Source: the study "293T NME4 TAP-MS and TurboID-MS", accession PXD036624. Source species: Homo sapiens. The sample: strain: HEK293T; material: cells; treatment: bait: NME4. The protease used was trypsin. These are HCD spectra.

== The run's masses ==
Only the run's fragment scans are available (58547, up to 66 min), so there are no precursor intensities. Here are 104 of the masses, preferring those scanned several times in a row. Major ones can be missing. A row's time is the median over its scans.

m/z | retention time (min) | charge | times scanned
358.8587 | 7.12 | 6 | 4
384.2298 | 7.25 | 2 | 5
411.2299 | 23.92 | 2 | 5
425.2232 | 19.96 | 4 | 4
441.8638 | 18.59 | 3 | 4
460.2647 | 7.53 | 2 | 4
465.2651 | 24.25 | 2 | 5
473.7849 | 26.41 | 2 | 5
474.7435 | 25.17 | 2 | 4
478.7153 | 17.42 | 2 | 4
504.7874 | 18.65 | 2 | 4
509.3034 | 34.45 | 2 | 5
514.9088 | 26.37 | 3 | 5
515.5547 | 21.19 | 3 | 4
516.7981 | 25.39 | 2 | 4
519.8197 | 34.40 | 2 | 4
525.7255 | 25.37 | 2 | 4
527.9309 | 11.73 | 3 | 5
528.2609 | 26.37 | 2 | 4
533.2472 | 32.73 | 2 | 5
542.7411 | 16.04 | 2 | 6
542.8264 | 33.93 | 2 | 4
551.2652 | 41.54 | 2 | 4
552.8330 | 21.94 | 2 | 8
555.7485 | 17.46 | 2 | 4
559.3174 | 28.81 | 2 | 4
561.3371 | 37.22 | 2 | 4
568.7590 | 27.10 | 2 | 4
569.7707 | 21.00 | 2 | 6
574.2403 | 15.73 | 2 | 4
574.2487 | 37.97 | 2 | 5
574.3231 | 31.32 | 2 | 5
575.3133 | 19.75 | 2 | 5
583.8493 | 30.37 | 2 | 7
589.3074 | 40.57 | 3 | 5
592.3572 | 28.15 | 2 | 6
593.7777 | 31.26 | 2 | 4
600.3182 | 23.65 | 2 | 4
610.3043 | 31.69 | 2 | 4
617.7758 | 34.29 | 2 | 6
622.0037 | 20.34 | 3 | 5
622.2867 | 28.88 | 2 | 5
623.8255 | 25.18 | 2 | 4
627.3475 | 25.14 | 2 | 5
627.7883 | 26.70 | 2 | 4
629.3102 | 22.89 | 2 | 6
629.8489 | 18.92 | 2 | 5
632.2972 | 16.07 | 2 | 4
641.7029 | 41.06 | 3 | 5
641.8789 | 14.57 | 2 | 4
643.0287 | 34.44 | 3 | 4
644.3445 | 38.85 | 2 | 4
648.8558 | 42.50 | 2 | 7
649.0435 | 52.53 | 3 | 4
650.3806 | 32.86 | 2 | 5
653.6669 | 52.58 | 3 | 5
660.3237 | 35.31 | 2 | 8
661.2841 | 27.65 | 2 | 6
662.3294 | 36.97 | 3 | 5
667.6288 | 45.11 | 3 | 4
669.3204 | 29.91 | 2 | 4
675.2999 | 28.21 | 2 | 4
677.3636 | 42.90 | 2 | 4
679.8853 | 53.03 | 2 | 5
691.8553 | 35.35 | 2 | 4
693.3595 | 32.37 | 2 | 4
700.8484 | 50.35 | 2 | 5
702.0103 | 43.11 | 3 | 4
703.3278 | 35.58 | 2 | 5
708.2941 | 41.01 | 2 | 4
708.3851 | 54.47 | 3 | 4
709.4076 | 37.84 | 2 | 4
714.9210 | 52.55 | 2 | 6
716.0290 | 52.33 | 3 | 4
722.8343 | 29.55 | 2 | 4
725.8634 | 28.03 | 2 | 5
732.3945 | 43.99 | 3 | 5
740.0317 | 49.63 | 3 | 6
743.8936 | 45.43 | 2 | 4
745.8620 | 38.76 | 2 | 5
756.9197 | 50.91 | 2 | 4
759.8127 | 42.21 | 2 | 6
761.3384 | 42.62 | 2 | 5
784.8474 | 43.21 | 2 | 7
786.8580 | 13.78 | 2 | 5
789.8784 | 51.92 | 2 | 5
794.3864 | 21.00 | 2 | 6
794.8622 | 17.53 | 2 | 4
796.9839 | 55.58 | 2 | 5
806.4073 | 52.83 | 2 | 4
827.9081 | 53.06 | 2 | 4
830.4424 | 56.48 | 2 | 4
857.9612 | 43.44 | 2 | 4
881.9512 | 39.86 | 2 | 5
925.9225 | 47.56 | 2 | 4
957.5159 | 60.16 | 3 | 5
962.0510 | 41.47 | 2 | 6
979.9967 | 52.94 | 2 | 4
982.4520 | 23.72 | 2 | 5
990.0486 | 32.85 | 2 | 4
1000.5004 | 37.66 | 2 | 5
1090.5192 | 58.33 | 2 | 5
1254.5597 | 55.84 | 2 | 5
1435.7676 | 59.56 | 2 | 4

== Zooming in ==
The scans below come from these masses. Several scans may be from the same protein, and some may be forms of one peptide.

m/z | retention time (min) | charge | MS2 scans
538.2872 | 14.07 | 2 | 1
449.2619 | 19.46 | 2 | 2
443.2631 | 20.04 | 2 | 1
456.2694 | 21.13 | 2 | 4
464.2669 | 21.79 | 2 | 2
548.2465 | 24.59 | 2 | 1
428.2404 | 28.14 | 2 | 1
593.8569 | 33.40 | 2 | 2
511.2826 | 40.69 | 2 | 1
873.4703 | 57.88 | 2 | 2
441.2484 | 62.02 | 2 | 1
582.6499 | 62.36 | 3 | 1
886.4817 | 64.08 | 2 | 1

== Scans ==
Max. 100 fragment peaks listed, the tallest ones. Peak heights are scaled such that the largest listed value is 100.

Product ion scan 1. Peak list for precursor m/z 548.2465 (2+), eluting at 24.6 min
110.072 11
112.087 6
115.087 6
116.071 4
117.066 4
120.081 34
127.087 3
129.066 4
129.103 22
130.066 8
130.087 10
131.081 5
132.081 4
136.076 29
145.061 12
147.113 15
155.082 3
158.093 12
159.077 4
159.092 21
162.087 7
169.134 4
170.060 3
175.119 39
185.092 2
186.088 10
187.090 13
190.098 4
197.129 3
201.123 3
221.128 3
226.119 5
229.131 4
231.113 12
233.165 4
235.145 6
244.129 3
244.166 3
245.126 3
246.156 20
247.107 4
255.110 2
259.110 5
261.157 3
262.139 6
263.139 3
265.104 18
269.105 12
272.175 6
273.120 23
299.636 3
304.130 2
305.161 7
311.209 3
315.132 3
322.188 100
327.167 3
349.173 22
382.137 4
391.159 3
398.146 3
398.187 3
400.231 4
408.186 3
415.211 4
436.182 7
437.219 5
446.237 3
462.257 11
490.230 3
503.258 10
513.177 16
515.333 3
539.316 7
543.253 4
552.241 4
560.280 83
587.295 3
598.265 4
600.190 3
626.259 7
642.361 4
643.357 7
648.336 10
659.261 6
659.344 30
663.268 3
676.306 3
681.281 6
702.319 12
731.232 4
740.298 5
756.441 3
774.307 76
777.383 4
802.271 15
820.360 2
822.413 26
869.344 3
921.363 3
Top candidate: (pyro)-QFREDDFR [very high]
Source protein: Serine hydroxymethyltransferase, mitochondrial (SHMT2, P34897)
Assignments: 175.119 [y1]; 322.188 [y2]; 437.219 [y3]; 552.241 [y4]; 681.281 [y5]; 259.110 [b2]; 415.211 [b3]; 774.307 [b6]; 921.363 [b7]; 158.093 [y1-NH3]; 305.161 [y2-NH3]; 663.268 [y5-H2O]; 820.360 [y6-NH3]; 398.187 [b3-NH3]; 231.113 [a2]; 112.087 [imm. R-NH3]; 120.081 [imm. F]
Probable second peptide in the scan: MHEDINEEWISDK/3 at m/z 549.24, with 147.113 [y1]; 262.139 [y2]; 269.105 [b2]; 349.173 [y3]; 462.257 [y4]; 513.177 [b4]; 626.259 [b5]; 648.336 [y5]; 777.383 [y6]; 869.344 [b7]

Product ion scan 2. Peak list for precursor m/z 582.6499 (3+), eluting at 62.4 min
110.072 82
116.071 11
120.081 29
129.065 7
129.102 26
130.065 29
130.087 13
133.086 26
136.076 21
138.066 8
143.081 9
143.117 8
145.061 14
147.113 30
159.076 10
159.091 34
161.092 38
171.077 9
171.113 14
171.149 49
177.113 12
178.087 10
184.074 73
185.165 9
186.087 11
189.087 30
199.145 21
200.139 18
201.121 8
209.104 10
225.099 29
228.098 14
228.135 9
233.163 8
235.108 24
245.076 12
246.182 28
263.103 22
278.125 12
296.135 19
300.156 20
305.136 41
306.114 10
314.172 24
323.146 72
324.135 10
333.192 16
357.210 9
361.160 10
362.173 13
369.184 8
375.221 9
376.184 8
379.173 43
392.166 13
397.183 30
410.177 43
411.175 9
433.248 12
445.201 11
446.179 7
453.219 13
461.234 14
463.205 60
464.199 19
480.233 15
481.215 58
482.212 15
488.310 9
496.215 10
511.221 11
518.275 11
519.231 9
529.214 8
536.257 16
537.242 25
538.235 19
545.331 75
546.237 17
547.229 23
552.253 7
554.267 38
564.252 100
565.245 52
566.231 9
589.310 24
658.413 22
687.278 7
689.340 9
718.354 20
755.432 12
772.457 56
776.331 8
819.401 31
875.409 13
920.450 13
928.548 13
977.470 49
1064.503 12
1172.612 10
Top candidate: VVDFIDEGVNIGLEVK [very high]
Source protein: Serine hydroxymethyltransferase, mitochondrial (SHMT2, P34897)
Assignments: 147.113 [y1]; 246.182 [y2]; 375.221 [y3]; 488.310 [y4]; 545.331 [y5]; 658.413 [y6]; 772.457 [y7]; 928.548 [y9]; 1172.612 [y11]; 199.145 [b2]; 314.172 [b3]; 461.234 [b4]; 689.340 [b6]; 875.409 [b8]; 129.102 [y1-H2O]; 130.087 [y1-NH3]; 357.210 [y3-H2O]; 755.432 [y7-NH3]; 171.149 [a2]; 433.248 [a4]; 300.156 [GLE internal]; 362.173 [VDF internal]; 120.081 [imm. F]

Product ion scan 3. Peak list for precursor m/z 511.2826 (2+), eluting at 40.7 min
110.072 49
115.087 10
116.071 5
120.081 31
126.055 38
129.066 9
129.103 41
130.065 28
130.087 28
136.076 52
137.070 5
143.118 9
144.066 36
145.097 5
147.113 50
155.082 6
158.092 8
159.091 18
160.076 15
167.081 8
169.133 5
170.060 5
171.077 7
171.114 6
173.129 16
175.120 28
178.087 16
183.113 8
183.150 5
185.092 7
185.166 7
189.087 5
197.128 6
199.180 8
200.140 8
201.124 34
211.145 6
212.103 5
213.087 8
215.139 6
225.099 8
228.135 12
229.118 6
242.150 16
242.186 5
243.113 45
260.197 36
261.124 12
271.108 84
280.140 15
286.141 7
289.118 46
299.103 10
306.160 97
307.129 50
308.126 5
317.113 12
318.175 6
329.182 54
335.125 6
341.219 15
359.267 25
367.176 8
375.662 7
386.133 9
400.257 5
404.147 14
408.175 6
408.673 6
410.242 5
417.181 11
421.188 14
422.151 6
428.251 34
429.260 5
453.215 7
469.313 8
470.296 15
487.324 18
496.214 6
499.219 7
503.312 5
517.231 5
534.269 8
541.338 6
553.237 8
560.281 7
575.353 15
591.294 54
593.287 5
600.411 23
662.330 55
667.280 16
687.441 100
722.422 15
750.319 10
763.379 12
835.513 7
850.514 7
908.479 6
Top candidate: (ac)-EYSLQVLK [moderate]
Source protein: Serine hydroxymethyltransferase, mitochondrial (SHMT2, P34897), if the peptide is right
Assignments: 147.113 [y1]; 260.197 [y2]; 359.267 [y3]; 487.324 [y4]; 600.411 [y5]; 687.441 [y6]; 850.514 [y7]; 335.125 [b2]; 129.103 [y1-H2O]; 130.087 [y1-NH3]; 242.186 [y2-H2O]; 469.313 [y4-H2O]; 470.296 [y4-NH3]; 317.113 [b2-H2O]; 404.147 [b3-H2O]; 517.231 [b4-H2O]; 144.066 [a1]; 307.129 [a2]; 329.182 [SLQ internal]; 341.219 [LQV internal]; 428.251 [SLQV internal]; 136.076 [imm. Y]

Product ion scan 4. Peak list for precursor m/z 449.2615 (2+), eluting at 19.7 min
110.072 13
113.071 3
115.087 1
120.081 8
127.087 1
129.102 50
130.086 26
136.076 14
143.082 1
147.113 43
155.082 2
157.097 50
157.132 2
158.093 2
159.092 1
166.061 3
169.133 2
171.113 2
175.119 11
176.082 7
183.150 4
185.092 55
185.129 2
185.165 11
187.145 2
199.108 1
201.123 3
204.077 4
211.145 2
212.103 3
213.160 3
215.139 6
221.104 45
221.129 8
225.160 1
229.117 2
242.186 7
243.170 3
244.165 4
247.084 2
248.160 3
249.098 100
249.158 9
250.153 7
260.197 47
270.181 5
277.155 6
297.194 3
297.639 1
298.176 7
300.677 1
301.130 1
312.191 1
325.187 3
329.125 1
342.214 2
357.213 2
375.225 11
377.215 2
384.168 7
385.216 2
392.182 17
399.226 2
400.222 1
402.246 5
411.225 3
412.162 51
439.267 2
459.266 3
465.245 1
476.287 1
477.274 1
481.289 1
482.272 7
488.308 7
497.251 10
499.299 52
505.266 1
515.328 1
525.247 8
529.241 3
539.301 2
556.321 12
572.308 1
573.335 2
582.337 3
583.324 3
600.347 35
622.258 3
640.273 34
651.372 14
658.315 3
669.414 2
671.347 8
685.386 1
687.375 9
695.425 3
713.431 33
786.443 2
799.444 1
Top candidate: (+26)-SAITPGGLR [moderate]
Source protein: Serine hydroxymethyltransferase, mitochondrial (SHMT2, P34897), if the peptide is right
Assignments: 175.119 [y1]; 402.246 [y4]; 499.299 [y5]; 250.153 [y5 2+]; 600.347 [y6]; 300.677 [y6 2+]; 713.431 [y7]; 185.092 [b2]; 298.176 [b3]; 399.226 [b4]; 158.093 [y1-NH3]; 385.216 [y4-NH3]; 482.272 [y5-NH3]; 582.337 [y6-H2O]; 583.324 [y6-NH3]; 695.425 [y7-H2O]; 157.097 [a2]; 270.181 [a3]; 212.103 [PGG internal]; 312.191 [ITP internal]; 325.187 [PGGL internal]

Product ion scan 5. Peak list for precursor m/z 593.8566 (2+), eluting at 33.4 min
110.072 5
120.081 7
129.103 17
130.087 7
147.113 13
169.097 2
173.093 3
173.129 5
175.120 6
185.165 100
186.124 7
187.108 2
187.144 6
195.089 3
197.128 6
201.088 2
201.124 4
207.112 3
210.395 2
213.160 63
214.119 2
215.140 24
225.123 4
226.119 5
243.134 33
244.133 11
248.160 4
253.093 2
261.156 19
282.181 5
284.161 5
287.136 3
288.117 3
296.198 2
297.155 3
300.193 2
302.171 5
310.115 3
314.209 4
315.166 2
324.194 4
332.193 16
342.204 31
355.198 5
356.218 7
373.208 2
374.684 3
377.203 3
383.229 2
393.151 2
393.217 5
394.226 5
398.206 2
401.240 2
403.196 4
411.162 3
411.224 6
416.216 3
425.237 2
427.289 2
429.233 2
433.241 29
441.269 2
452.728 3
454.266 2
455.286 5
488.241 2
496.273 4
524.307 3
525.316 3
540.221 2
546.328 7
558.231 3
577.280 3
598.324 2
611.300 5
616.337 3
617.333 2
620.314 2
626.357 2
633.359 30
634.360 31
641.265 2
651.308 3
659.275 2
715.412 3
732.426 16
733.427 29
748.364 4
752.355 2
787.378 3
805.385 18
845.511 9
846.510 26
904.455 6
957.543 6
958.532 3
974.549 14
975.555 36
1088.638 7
Top candidate: VLELVSITANK [very high]
Source protein: Serine hydroxymethyltransferase, mitochondrial (SHMT2, P34897)
Assignments: 147.113 [y1]; 261.156 [y2]; 332.193 [y3]; 433.241 [y4]; 546.328 [y5]; 633.359 [y6]; 732.426 [y7]; 845.511 [y8]; 974.549 [y9]; 213.160 [b2]; 342.204 [b3]; 455.286 [b4]; 129.103 [y1-H2O]; 130.087 [y1-NH3]; 315.166 [y3-NH3]; 416.216 [y4-NH3]; 616.337 [y6-NH3]; 324.194 [b3-H2O]; 185.165 [a2]; 314.209 [a3]; 427.289 [a4]; 169.097 [VS-H2O internal]; 173.093 [TA internal]; 173.129 [SI-CO internal]; 187.108 [VS internal]; 187.144 [IT-CO internal]; 197.128 [IT-H2O internal]; 201.124 [SI internal]; 215.140 [IT internal]; 225.123 [LE-H2O internal]; 243.134 [LE internal]; 282.181 [LVS-H2O internal]; 284.161 [SIT-H2O internal]; 287.136 [TAN internal]; 300.193 [LVS internal]; 302.171 [SIT internal]; 356.218 [LEL internal]; 373.208 [SITA internal]; 401.240 [VSIT internal]; 429.233 [ELVS internal]

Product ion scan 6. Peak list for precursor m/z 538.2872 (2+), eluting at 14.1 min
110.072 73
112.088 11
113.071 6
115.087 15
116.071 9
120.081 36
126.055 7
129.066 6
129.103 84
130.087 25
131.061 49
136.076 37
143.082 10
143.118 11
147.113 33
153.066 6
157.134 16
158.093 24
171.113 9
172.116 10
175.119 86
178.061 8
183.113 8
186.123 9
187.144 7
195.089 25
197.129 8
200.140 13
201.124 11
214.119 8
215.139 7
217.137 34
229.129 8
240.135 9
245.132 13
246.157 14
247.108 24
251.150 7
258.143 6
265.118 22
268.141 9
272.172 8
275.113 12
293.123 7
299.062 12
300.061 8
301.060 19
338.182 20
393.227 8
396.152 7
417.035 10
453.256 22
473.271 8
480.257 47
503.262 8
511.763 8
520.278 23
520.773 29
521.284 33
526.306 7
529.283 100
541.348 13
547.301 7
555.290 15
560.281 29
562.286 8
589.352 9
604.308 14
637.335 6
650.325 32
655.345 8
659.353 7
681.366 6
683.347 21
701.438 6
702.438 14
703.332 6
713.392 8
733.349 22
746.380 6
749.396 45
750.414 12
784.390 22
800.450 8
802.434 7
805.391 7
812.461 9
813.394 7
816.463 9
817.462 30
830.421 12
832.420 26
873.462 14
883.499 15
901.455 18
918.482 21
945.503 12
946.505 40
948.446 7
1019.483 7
Top candidate: (ac)-QRVEQFAR [moderate]
Source protein: Serine hydroxymethyltransferase, mitochondrial (SHMT2, P34897), if the peptide is right
Assignments: 175.119 [y1]; 246.157 [y2]; 393.227 [y3]; 521.284 [y4]; 650.325 [y5]; 749.396 [y6]; 453.256 [y7 2+]; 555.290 [b4]; 683.347 [b5]; 830.421 [b6]; 901.455 [b7]; 158.093 [y1-NH3]; 229.129 [y2-NH3]; 813.394 [b6-NH3]; 143.082 [a1]; 873.462 [a7]; 529.283 [precursor-H2O 2+]; 112.088 [imm. R-NH3]; 120.081 [imm. F]

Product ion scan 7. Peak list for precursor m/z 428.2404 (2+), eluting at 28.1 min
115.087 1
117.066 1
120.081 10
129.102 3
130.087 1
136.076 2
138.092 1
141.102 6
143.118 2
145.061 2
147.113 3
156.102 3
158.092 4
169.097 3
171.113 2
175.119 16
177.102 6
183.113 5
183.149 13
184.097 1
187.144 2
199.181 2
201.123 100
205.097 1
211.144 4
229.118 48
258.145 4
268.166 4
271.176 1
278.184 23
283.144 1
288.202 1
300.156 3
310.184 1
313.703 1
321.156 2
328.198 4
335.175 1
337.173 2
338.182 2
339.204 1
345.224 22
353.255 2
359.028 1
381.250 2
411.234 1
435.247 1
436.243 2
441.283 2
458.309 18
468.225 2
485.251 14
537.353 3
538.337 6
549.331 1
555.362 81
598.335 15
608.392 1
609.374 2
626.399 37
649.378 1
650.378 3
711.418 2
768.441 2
Top candidate: SGLIFYR [high]
Source protein: Serine hydroxymethyltransferase, mitochondrial (SHMT2, P34897)
Assignments: 175.119 [y1]; 338.182 [y2]; 485.251 [y3]; 598.335 [y4]; 711.418 [y5]; 768.441 [y6]; 145.061 [b2]; 258.145 [b3]; 158.092 [y1-NH3]; 321.156 [y2-NH3]; 468.225 [y3-NH3]; 117.066 [a2]; 120.081 [imm. F]; 136.076 [imm. Y]

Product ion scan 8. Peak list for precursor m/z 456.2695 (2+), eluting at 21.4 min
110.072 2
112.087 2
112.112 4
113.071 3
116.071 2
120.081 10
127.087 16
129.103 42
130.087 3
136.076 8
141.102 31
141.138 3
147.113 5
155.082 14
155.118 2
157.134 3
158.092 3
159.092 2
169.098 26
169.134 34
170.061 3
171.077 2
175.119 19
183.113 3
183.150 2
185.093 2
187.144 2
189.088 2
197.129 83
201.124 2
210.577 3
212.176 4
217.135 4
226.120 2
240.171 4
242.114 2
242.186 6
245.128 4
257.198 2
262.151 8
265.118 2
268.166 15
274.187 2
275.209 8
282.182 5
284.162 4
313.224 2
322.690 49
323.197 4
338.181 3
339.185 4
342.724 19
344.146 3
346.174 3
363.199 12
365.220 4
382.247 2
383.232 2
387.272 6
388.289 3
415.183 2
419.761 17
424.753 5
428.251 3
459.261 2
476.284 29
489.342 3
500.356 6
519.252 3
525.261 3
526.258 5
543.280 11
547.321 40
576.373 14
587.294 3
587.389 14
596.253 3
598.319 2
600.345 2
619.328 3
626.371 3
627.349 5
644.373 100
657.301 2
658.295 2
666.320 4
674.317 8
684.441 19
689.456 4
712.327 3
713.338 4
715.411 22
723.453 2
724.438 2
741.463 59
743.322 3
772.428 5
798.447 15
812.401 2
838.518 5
Top candidate: (+26)-LGAPALTSR [high]
Source protein: Serine hydroxymethyltransferase, mitochondrial (SHMT2, P34897)
Assignments: 175.119 [y1]; 262.151 [y2]; 363.199 [y3]; 476.284 [y4]; 547.321 [y5]; 644.373 [y6]; 322.690 [y6 2+]; 715.411 [y7]; 772.428 [y8]; 197.129 [b2]; 268.166 [b3]; 365.220 [b4]; 158.092 [y1-NH3]; 245.128 [y2-NH3]; 346.174 [y3-NH3]; 459.261 [y4-NH3]; 627.349 [y6-NH3]; 112.112 [a1]; 169.134 [a2]; 240.171 [a3]; 141.102 [AP-CO internal]; 169.098 [AP internal]; 171.077 [TS-H2O internal]; 189.088 [TS internal]; 226.120 [GAP internal]; 282.182 [PAL internal]; 383.232 [PALT internal]; 112.087 [imm. R-NH3]

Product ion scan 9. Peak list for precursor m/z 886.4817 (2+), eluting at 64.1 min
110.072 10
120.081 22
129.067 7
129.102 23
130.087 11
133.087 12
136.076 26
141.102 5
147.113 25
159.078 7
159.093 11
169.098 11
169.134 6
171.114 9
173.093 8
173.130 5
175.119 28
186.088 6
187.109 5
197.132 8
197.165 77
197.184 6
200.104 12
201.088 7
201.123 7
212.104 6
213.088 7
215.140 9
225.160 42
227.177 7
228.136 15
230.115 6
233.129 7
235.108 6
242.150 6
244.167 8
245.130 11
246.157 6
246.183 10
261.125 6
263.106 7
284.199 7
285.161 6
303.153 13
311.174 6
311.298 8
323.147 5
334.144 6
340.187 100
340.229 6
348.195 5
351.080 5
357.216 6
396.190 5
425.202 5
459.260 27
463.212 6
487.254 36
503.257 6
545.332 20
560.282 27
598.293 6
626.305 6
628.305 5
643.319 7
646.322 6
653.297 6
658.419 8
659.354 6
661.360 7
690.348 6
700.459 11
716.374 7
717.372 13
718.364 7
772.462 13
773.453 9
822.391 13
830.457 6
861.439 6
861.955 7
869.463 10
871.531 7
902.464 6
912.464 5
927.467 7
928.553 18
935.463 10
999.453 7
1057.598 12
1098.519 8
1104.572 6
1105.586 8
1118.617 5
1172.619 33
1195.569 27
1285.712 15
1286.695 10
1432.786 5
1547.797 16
Compared with scan 2, the neutral mass is about 26.02 Da heavier. The peaks in common include scan 2's y1, y2, y5, y6, y7, y9 and y11. Moved by the same mass: scan 2's b2 to 225.160, b3 to 340.187, b4 to 487.254.
Top candidate: (+26)-VVDFIDEGVNIGLEVK [high]
Source protein: Serine hydroxymethyltransferase, mitochondrial (SHMT2, P34897)
Assignments: 147.113 [y1]; 246.183 [y2]; 545.332 [y5]; 658.419 [y6]; 772.462 [y7]; 871.531 [y8]; 928.553 [y9]; 1057.598 [y10]; 1172.619 [y11]; 1285.712 [y12]; 1432.786 [y13]; 1547.797 [y14]; 225.160 [b2]; 340.187 [b3]; 487.254 [b4]; 129.102 [y1-H2O]; 130.087 [y1-NH3]; 357.216 [y3-H2O]; 197.165 [a2]; 459.260 [a4]; 284.199 [IGL internal]; 120.081 [imm. F]

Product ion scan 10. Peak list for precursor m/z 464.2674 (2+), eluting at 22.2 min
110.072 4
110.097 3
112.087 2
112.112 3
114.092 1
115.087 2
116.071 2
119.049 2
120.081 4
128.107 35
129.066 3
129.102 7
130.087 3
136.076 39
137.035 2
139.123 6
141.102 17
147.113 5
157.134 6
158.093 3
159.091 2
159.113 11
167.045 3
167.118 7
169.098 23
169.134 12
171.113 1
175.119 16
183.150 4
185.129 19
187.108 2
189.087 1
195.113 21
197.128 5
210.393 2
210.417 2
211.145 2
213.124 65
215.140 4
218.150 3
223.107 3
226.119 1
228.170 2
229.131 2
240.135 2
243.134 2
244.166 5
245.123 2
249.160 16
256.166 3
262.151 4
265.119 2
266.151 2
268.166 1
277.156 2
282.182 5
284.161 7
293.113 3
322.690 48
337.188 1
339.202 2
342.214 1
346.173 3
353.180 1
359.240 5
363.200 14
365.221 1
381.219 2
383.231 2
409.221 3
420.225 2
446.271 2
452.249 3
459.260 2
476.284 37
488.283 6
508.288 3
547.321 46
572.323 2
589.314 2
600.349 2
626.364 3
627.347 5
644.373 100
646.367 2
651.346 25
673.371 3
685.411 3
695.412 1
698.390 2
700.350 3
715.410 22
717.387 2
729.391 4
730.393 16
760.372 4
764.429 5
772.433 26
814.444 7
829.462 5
Against scan 8, this peptide measures about 16.00 Da heavier. The peaks in common include scan 8's y2, y3, y4, y5, y6, y6 2+, y7 and y8. Moved by the same mass: scan 8's b2 to 213.124, b3 to 284.161.
Top candidate: (ac)-LGAPALTSR [high]
Source protein: Serine hydroxymethyltransferase, mitochondrial (SHMT2, P34897)
Assignments: 175.119 [y1]; 262.151 [y2]; 363.200 [y3]; 476.284 [y4]; 547.321 [y5]; 644.373 [y6]; 322.690 [y6 2+]; 715.410 [y7]; 772.433 [y8]; 213.124 [b2]; 284.161 [b3]; 452.249 [b5]; 158.093 [y1-NH3]; 245.123 [y2-NH3]; 346.173 [y3-NH3]; 459.260 [y4-NH3]; 626.364 [y6-H2O]; 627.347 [y6-NH3]; 698.390 [y7-NH3]; 195.113 [b2-H2O]; 266.151 [b3-H2O]; 128.107 [a1]; 185.129 [a2]; 256.166 [a3]; 129.066 [GA internal]; 141.102 [AP-CO internal]; 169.098 [AP internal]; 189.087 [TS internal]; 197.128 [LT-H2O internal]; 215.140 [LT internal]; 226.119 [GAP internal]; 240.135 [APA internal]; 282.182 [PAL internal]; 383.231 [PALT internal]; 112.087 [imm. R-NH3]

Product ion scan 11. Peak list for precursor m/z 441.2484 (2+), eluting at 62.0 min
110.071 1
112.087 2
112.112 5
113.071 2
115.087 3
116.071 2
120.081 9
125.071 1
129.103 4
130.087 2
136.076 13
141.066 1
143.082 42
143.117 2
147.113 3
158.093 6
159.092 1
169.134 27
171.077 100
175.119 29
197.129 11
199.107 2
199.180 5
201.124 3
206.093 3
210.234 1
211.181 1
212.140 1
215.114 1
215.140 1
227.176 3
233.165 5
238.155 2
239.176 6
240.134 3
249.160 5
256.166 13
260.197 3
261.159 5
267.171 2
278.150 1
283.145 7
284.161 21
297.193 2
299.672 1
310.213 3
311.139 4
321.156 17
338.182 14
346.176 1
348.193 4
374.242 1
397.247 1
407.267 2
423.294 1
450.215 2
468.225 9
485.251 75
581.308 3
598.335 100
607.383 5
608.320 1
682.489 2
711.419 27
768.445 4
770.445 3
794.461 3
Against scan 7, the neutral mass is about 26.02 Da heavier. Recurring here: scan 7's y1, y2, y3, y4, y5 and y6. Moved by the same mass: scan 7's b2 to 171.077, b3 to 284.161.
Top candidate: (+26)-SGLIFYR [high]
Source protein: Serine hydroxymethyltransferase, mitochondrial (SHMT2, P34897)
Assignments: 175.119 [y1]; 338.182 [y2]; 485.251 [y3]; 598.335 [y4]; 299.672 [y4 2+]; 711.419 [y5]; 768.445 [y6]; 171.077 [b2]; 284.161 [b3]; 397.247 [b4]; 158.093 [y1-NH3]; 321.156 [y2-NH3]; 468.225 [y3-NH3]; 581.308 [y4-NH3]; 143.082 [a2]; 256.166 [a3]; 199.180 [LI-CO internal]; 227.176 [LI internal]; 233.165 [IF-CO internal]; 261.159 [IF internal]; 283.145 [FY-CO internal]; 311.139 [FY internal]; 374.242 [LIF internal]; 112.087 [imm. R-NH3]; 120.081 [imm. F]; 136.076 [imm. Y]

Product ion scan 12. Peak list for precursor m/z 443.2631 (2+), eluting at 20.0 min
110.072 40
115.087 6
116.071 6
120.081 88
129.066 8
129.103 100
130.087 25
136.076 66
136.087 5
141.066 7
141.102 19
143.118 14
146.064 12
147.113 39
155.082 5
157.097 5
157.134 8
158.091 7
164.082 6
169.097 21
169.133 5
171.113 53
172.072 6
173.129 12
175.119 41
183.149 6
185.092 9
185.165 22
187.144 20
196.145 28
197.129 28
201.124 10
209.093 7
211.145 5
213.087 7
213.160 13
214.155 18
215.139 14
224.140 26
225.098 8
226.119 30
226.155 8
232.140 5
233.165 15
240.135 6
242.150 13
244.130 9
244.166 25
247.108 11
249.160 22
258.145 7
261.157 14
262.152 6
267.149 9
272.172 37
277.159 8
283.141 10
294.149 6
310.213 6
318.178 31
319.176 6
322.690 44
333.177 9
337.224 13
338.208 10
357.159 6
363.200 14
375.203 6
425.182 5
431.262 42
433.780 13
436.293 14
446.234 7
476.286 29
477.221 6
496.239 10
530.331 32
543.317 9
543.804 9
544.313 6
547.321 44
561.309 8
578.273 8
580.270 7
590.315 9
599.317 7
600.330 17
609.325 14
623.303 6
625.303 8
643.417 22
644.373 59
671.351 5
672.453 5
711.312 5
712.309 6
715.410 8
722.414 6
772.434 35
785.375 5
Against scan 8, the neutral mass is about 26.01 Da lighter. Recurring here: scan 8's y2, y3, y4, y5, y6, y6 2+, y7 and y8. Moved by the same mass: that scan's b2 to 171.113, b3 to 242.150.
Top candidate: LGAPALTSR [very high]
Source protein: Serine hydroxymethyltransferase, mitochondrial (SHMT2, P34897)
Assignments: 175.119 [y1]; 262.152 [y2]; 363.200 [y3]; 476.286 [y4]; 547.321 [y5]; 644.373 [y6]; 322.690 [y6 2+]; 715.410 [y7]; 772.434 [y8]; 171.113 [b2]; 242.150 [b3]; 158.091 [y1-NH3]; 224.140 [b3-H2O]; 143.118 [a2]; 214.155 [a3]; 226.119 [GAP internal]; 240.135 [APA internal]

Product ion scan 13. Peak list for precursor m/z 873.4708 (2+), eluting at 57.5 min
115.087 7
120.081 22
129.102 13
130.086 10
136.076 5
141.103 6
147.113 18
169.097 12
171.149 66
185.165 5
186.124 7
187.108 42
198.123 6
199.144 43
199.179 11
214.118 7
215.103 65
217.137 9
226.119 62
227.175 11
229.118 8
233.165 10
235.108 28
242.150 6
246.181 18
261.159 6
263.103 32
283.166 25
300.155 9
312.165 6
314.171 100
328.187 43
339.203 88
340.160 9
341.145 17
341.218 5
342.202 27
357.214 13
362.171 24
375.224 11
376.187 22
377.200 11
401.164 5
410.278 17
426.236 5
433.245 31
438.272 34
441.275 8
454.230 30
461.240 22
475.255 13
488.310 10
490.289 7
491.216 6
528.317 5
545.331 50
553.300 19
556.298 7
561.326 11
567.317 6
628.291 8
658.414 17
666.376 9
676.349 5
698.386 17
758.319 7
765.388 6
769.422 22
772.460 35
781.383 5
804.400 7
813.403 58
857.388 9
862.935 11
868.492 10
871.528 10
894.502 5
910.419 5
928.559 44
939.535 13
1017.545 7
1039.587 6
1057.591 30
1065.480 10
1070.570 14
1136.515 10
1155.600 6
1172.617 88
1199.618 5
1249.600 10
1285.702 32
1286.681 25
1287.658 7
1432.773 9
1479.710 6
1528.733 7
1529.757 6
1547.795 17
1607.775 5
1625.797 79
Same neutral mass as scan 2, in a different charge state, but 5 min earlier. Recurring here: scan 2's y1, y2, y3, y4, y5, y6, y7 and y11.
Top candidate: VVDFIDEGVNIGLEVK [very high]
Source protein: Serine hydroxymethyltransferase, mitochondrial (SHMT2, P34897)
Assignments: 147.113 [y1]; 246.181 [y2]; 375.224 [y3]; 488.310 [y4]; 545.331 [y5]; 658.414 [y6]; 772.460 [y7]; 871.528 [y8]; 1057.591 [y10]; 1172.617 [y11]; 1285.702 [y12]; 1432.773 [y13]; 1547.795 [y14]; 199.144 [b2]; 314.171 [b3]; 461.240 [b4]; 129.102 [y1-H2O]; 130.086 [y1-NH3]; 357.214 [y3-H2O]; 1039.587 [y10-H2O]; 1155.600 [y11-NH3]; 171.149 [a2]; 433.245 [a4]; 300.155 [GLE internal]; 342.202 [LEV internal]; 362.171 [VDF internal]; 376.187 [DFI internal]; 475.255 [VDFI internal]; 491.216 [DFID internal]; 120.081 [imm. F]

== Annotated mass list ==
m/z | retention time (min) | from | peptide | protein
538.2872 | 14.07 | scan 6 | (ac)-QRVEQFAR (uncertain) | SHMT2, if the peptide is right
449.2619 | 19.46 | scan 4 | (+26)-SAITPGGLR (uncertain) | SHMT2, if the peptide is right
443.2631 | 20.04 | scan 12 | LGAPALTSR | SHMT2
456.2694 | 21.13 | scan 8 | (+26)-LGAPALTSR | SHMT2
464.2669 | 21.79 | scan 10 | (ac)-LGAPALTSR | SHMT2
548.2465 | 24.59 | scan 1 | (pyro)-QFREDDFR | SHMT2
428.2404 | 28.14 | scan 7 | SGLIFYR | SHMT2
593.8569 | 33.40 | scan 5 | VLELVSITANK | SHMT2
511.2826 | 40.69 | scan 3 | (ac)-EYSLQVLK (uncertain) | SHMT2, if the peptide is right
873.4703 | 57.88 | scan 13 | VVDFIDEGVNIGLEVK | SHMT2
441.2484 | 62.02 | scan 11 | (+26)-SGLIFYR | SHMT2
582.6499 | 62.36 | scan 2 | VVDFIDEGVNIGLEVK | SHMT2
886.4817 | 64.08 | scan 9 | (+26)-VVDFIDEGVNIGLEVK | SHMT2

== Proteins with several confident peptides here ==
- Scans 1, 2, 5, 7, 8, 9, 10, 11, 12 and 13: 5 peptides of Serine hydroxymethyltransferase, mitochondrial (SHMT2, P34897). These scans cover residues 287-293, 399-409, 426-442 and 444-459 of its 504 residues. Scans 3, 4 and 6 may belong here too.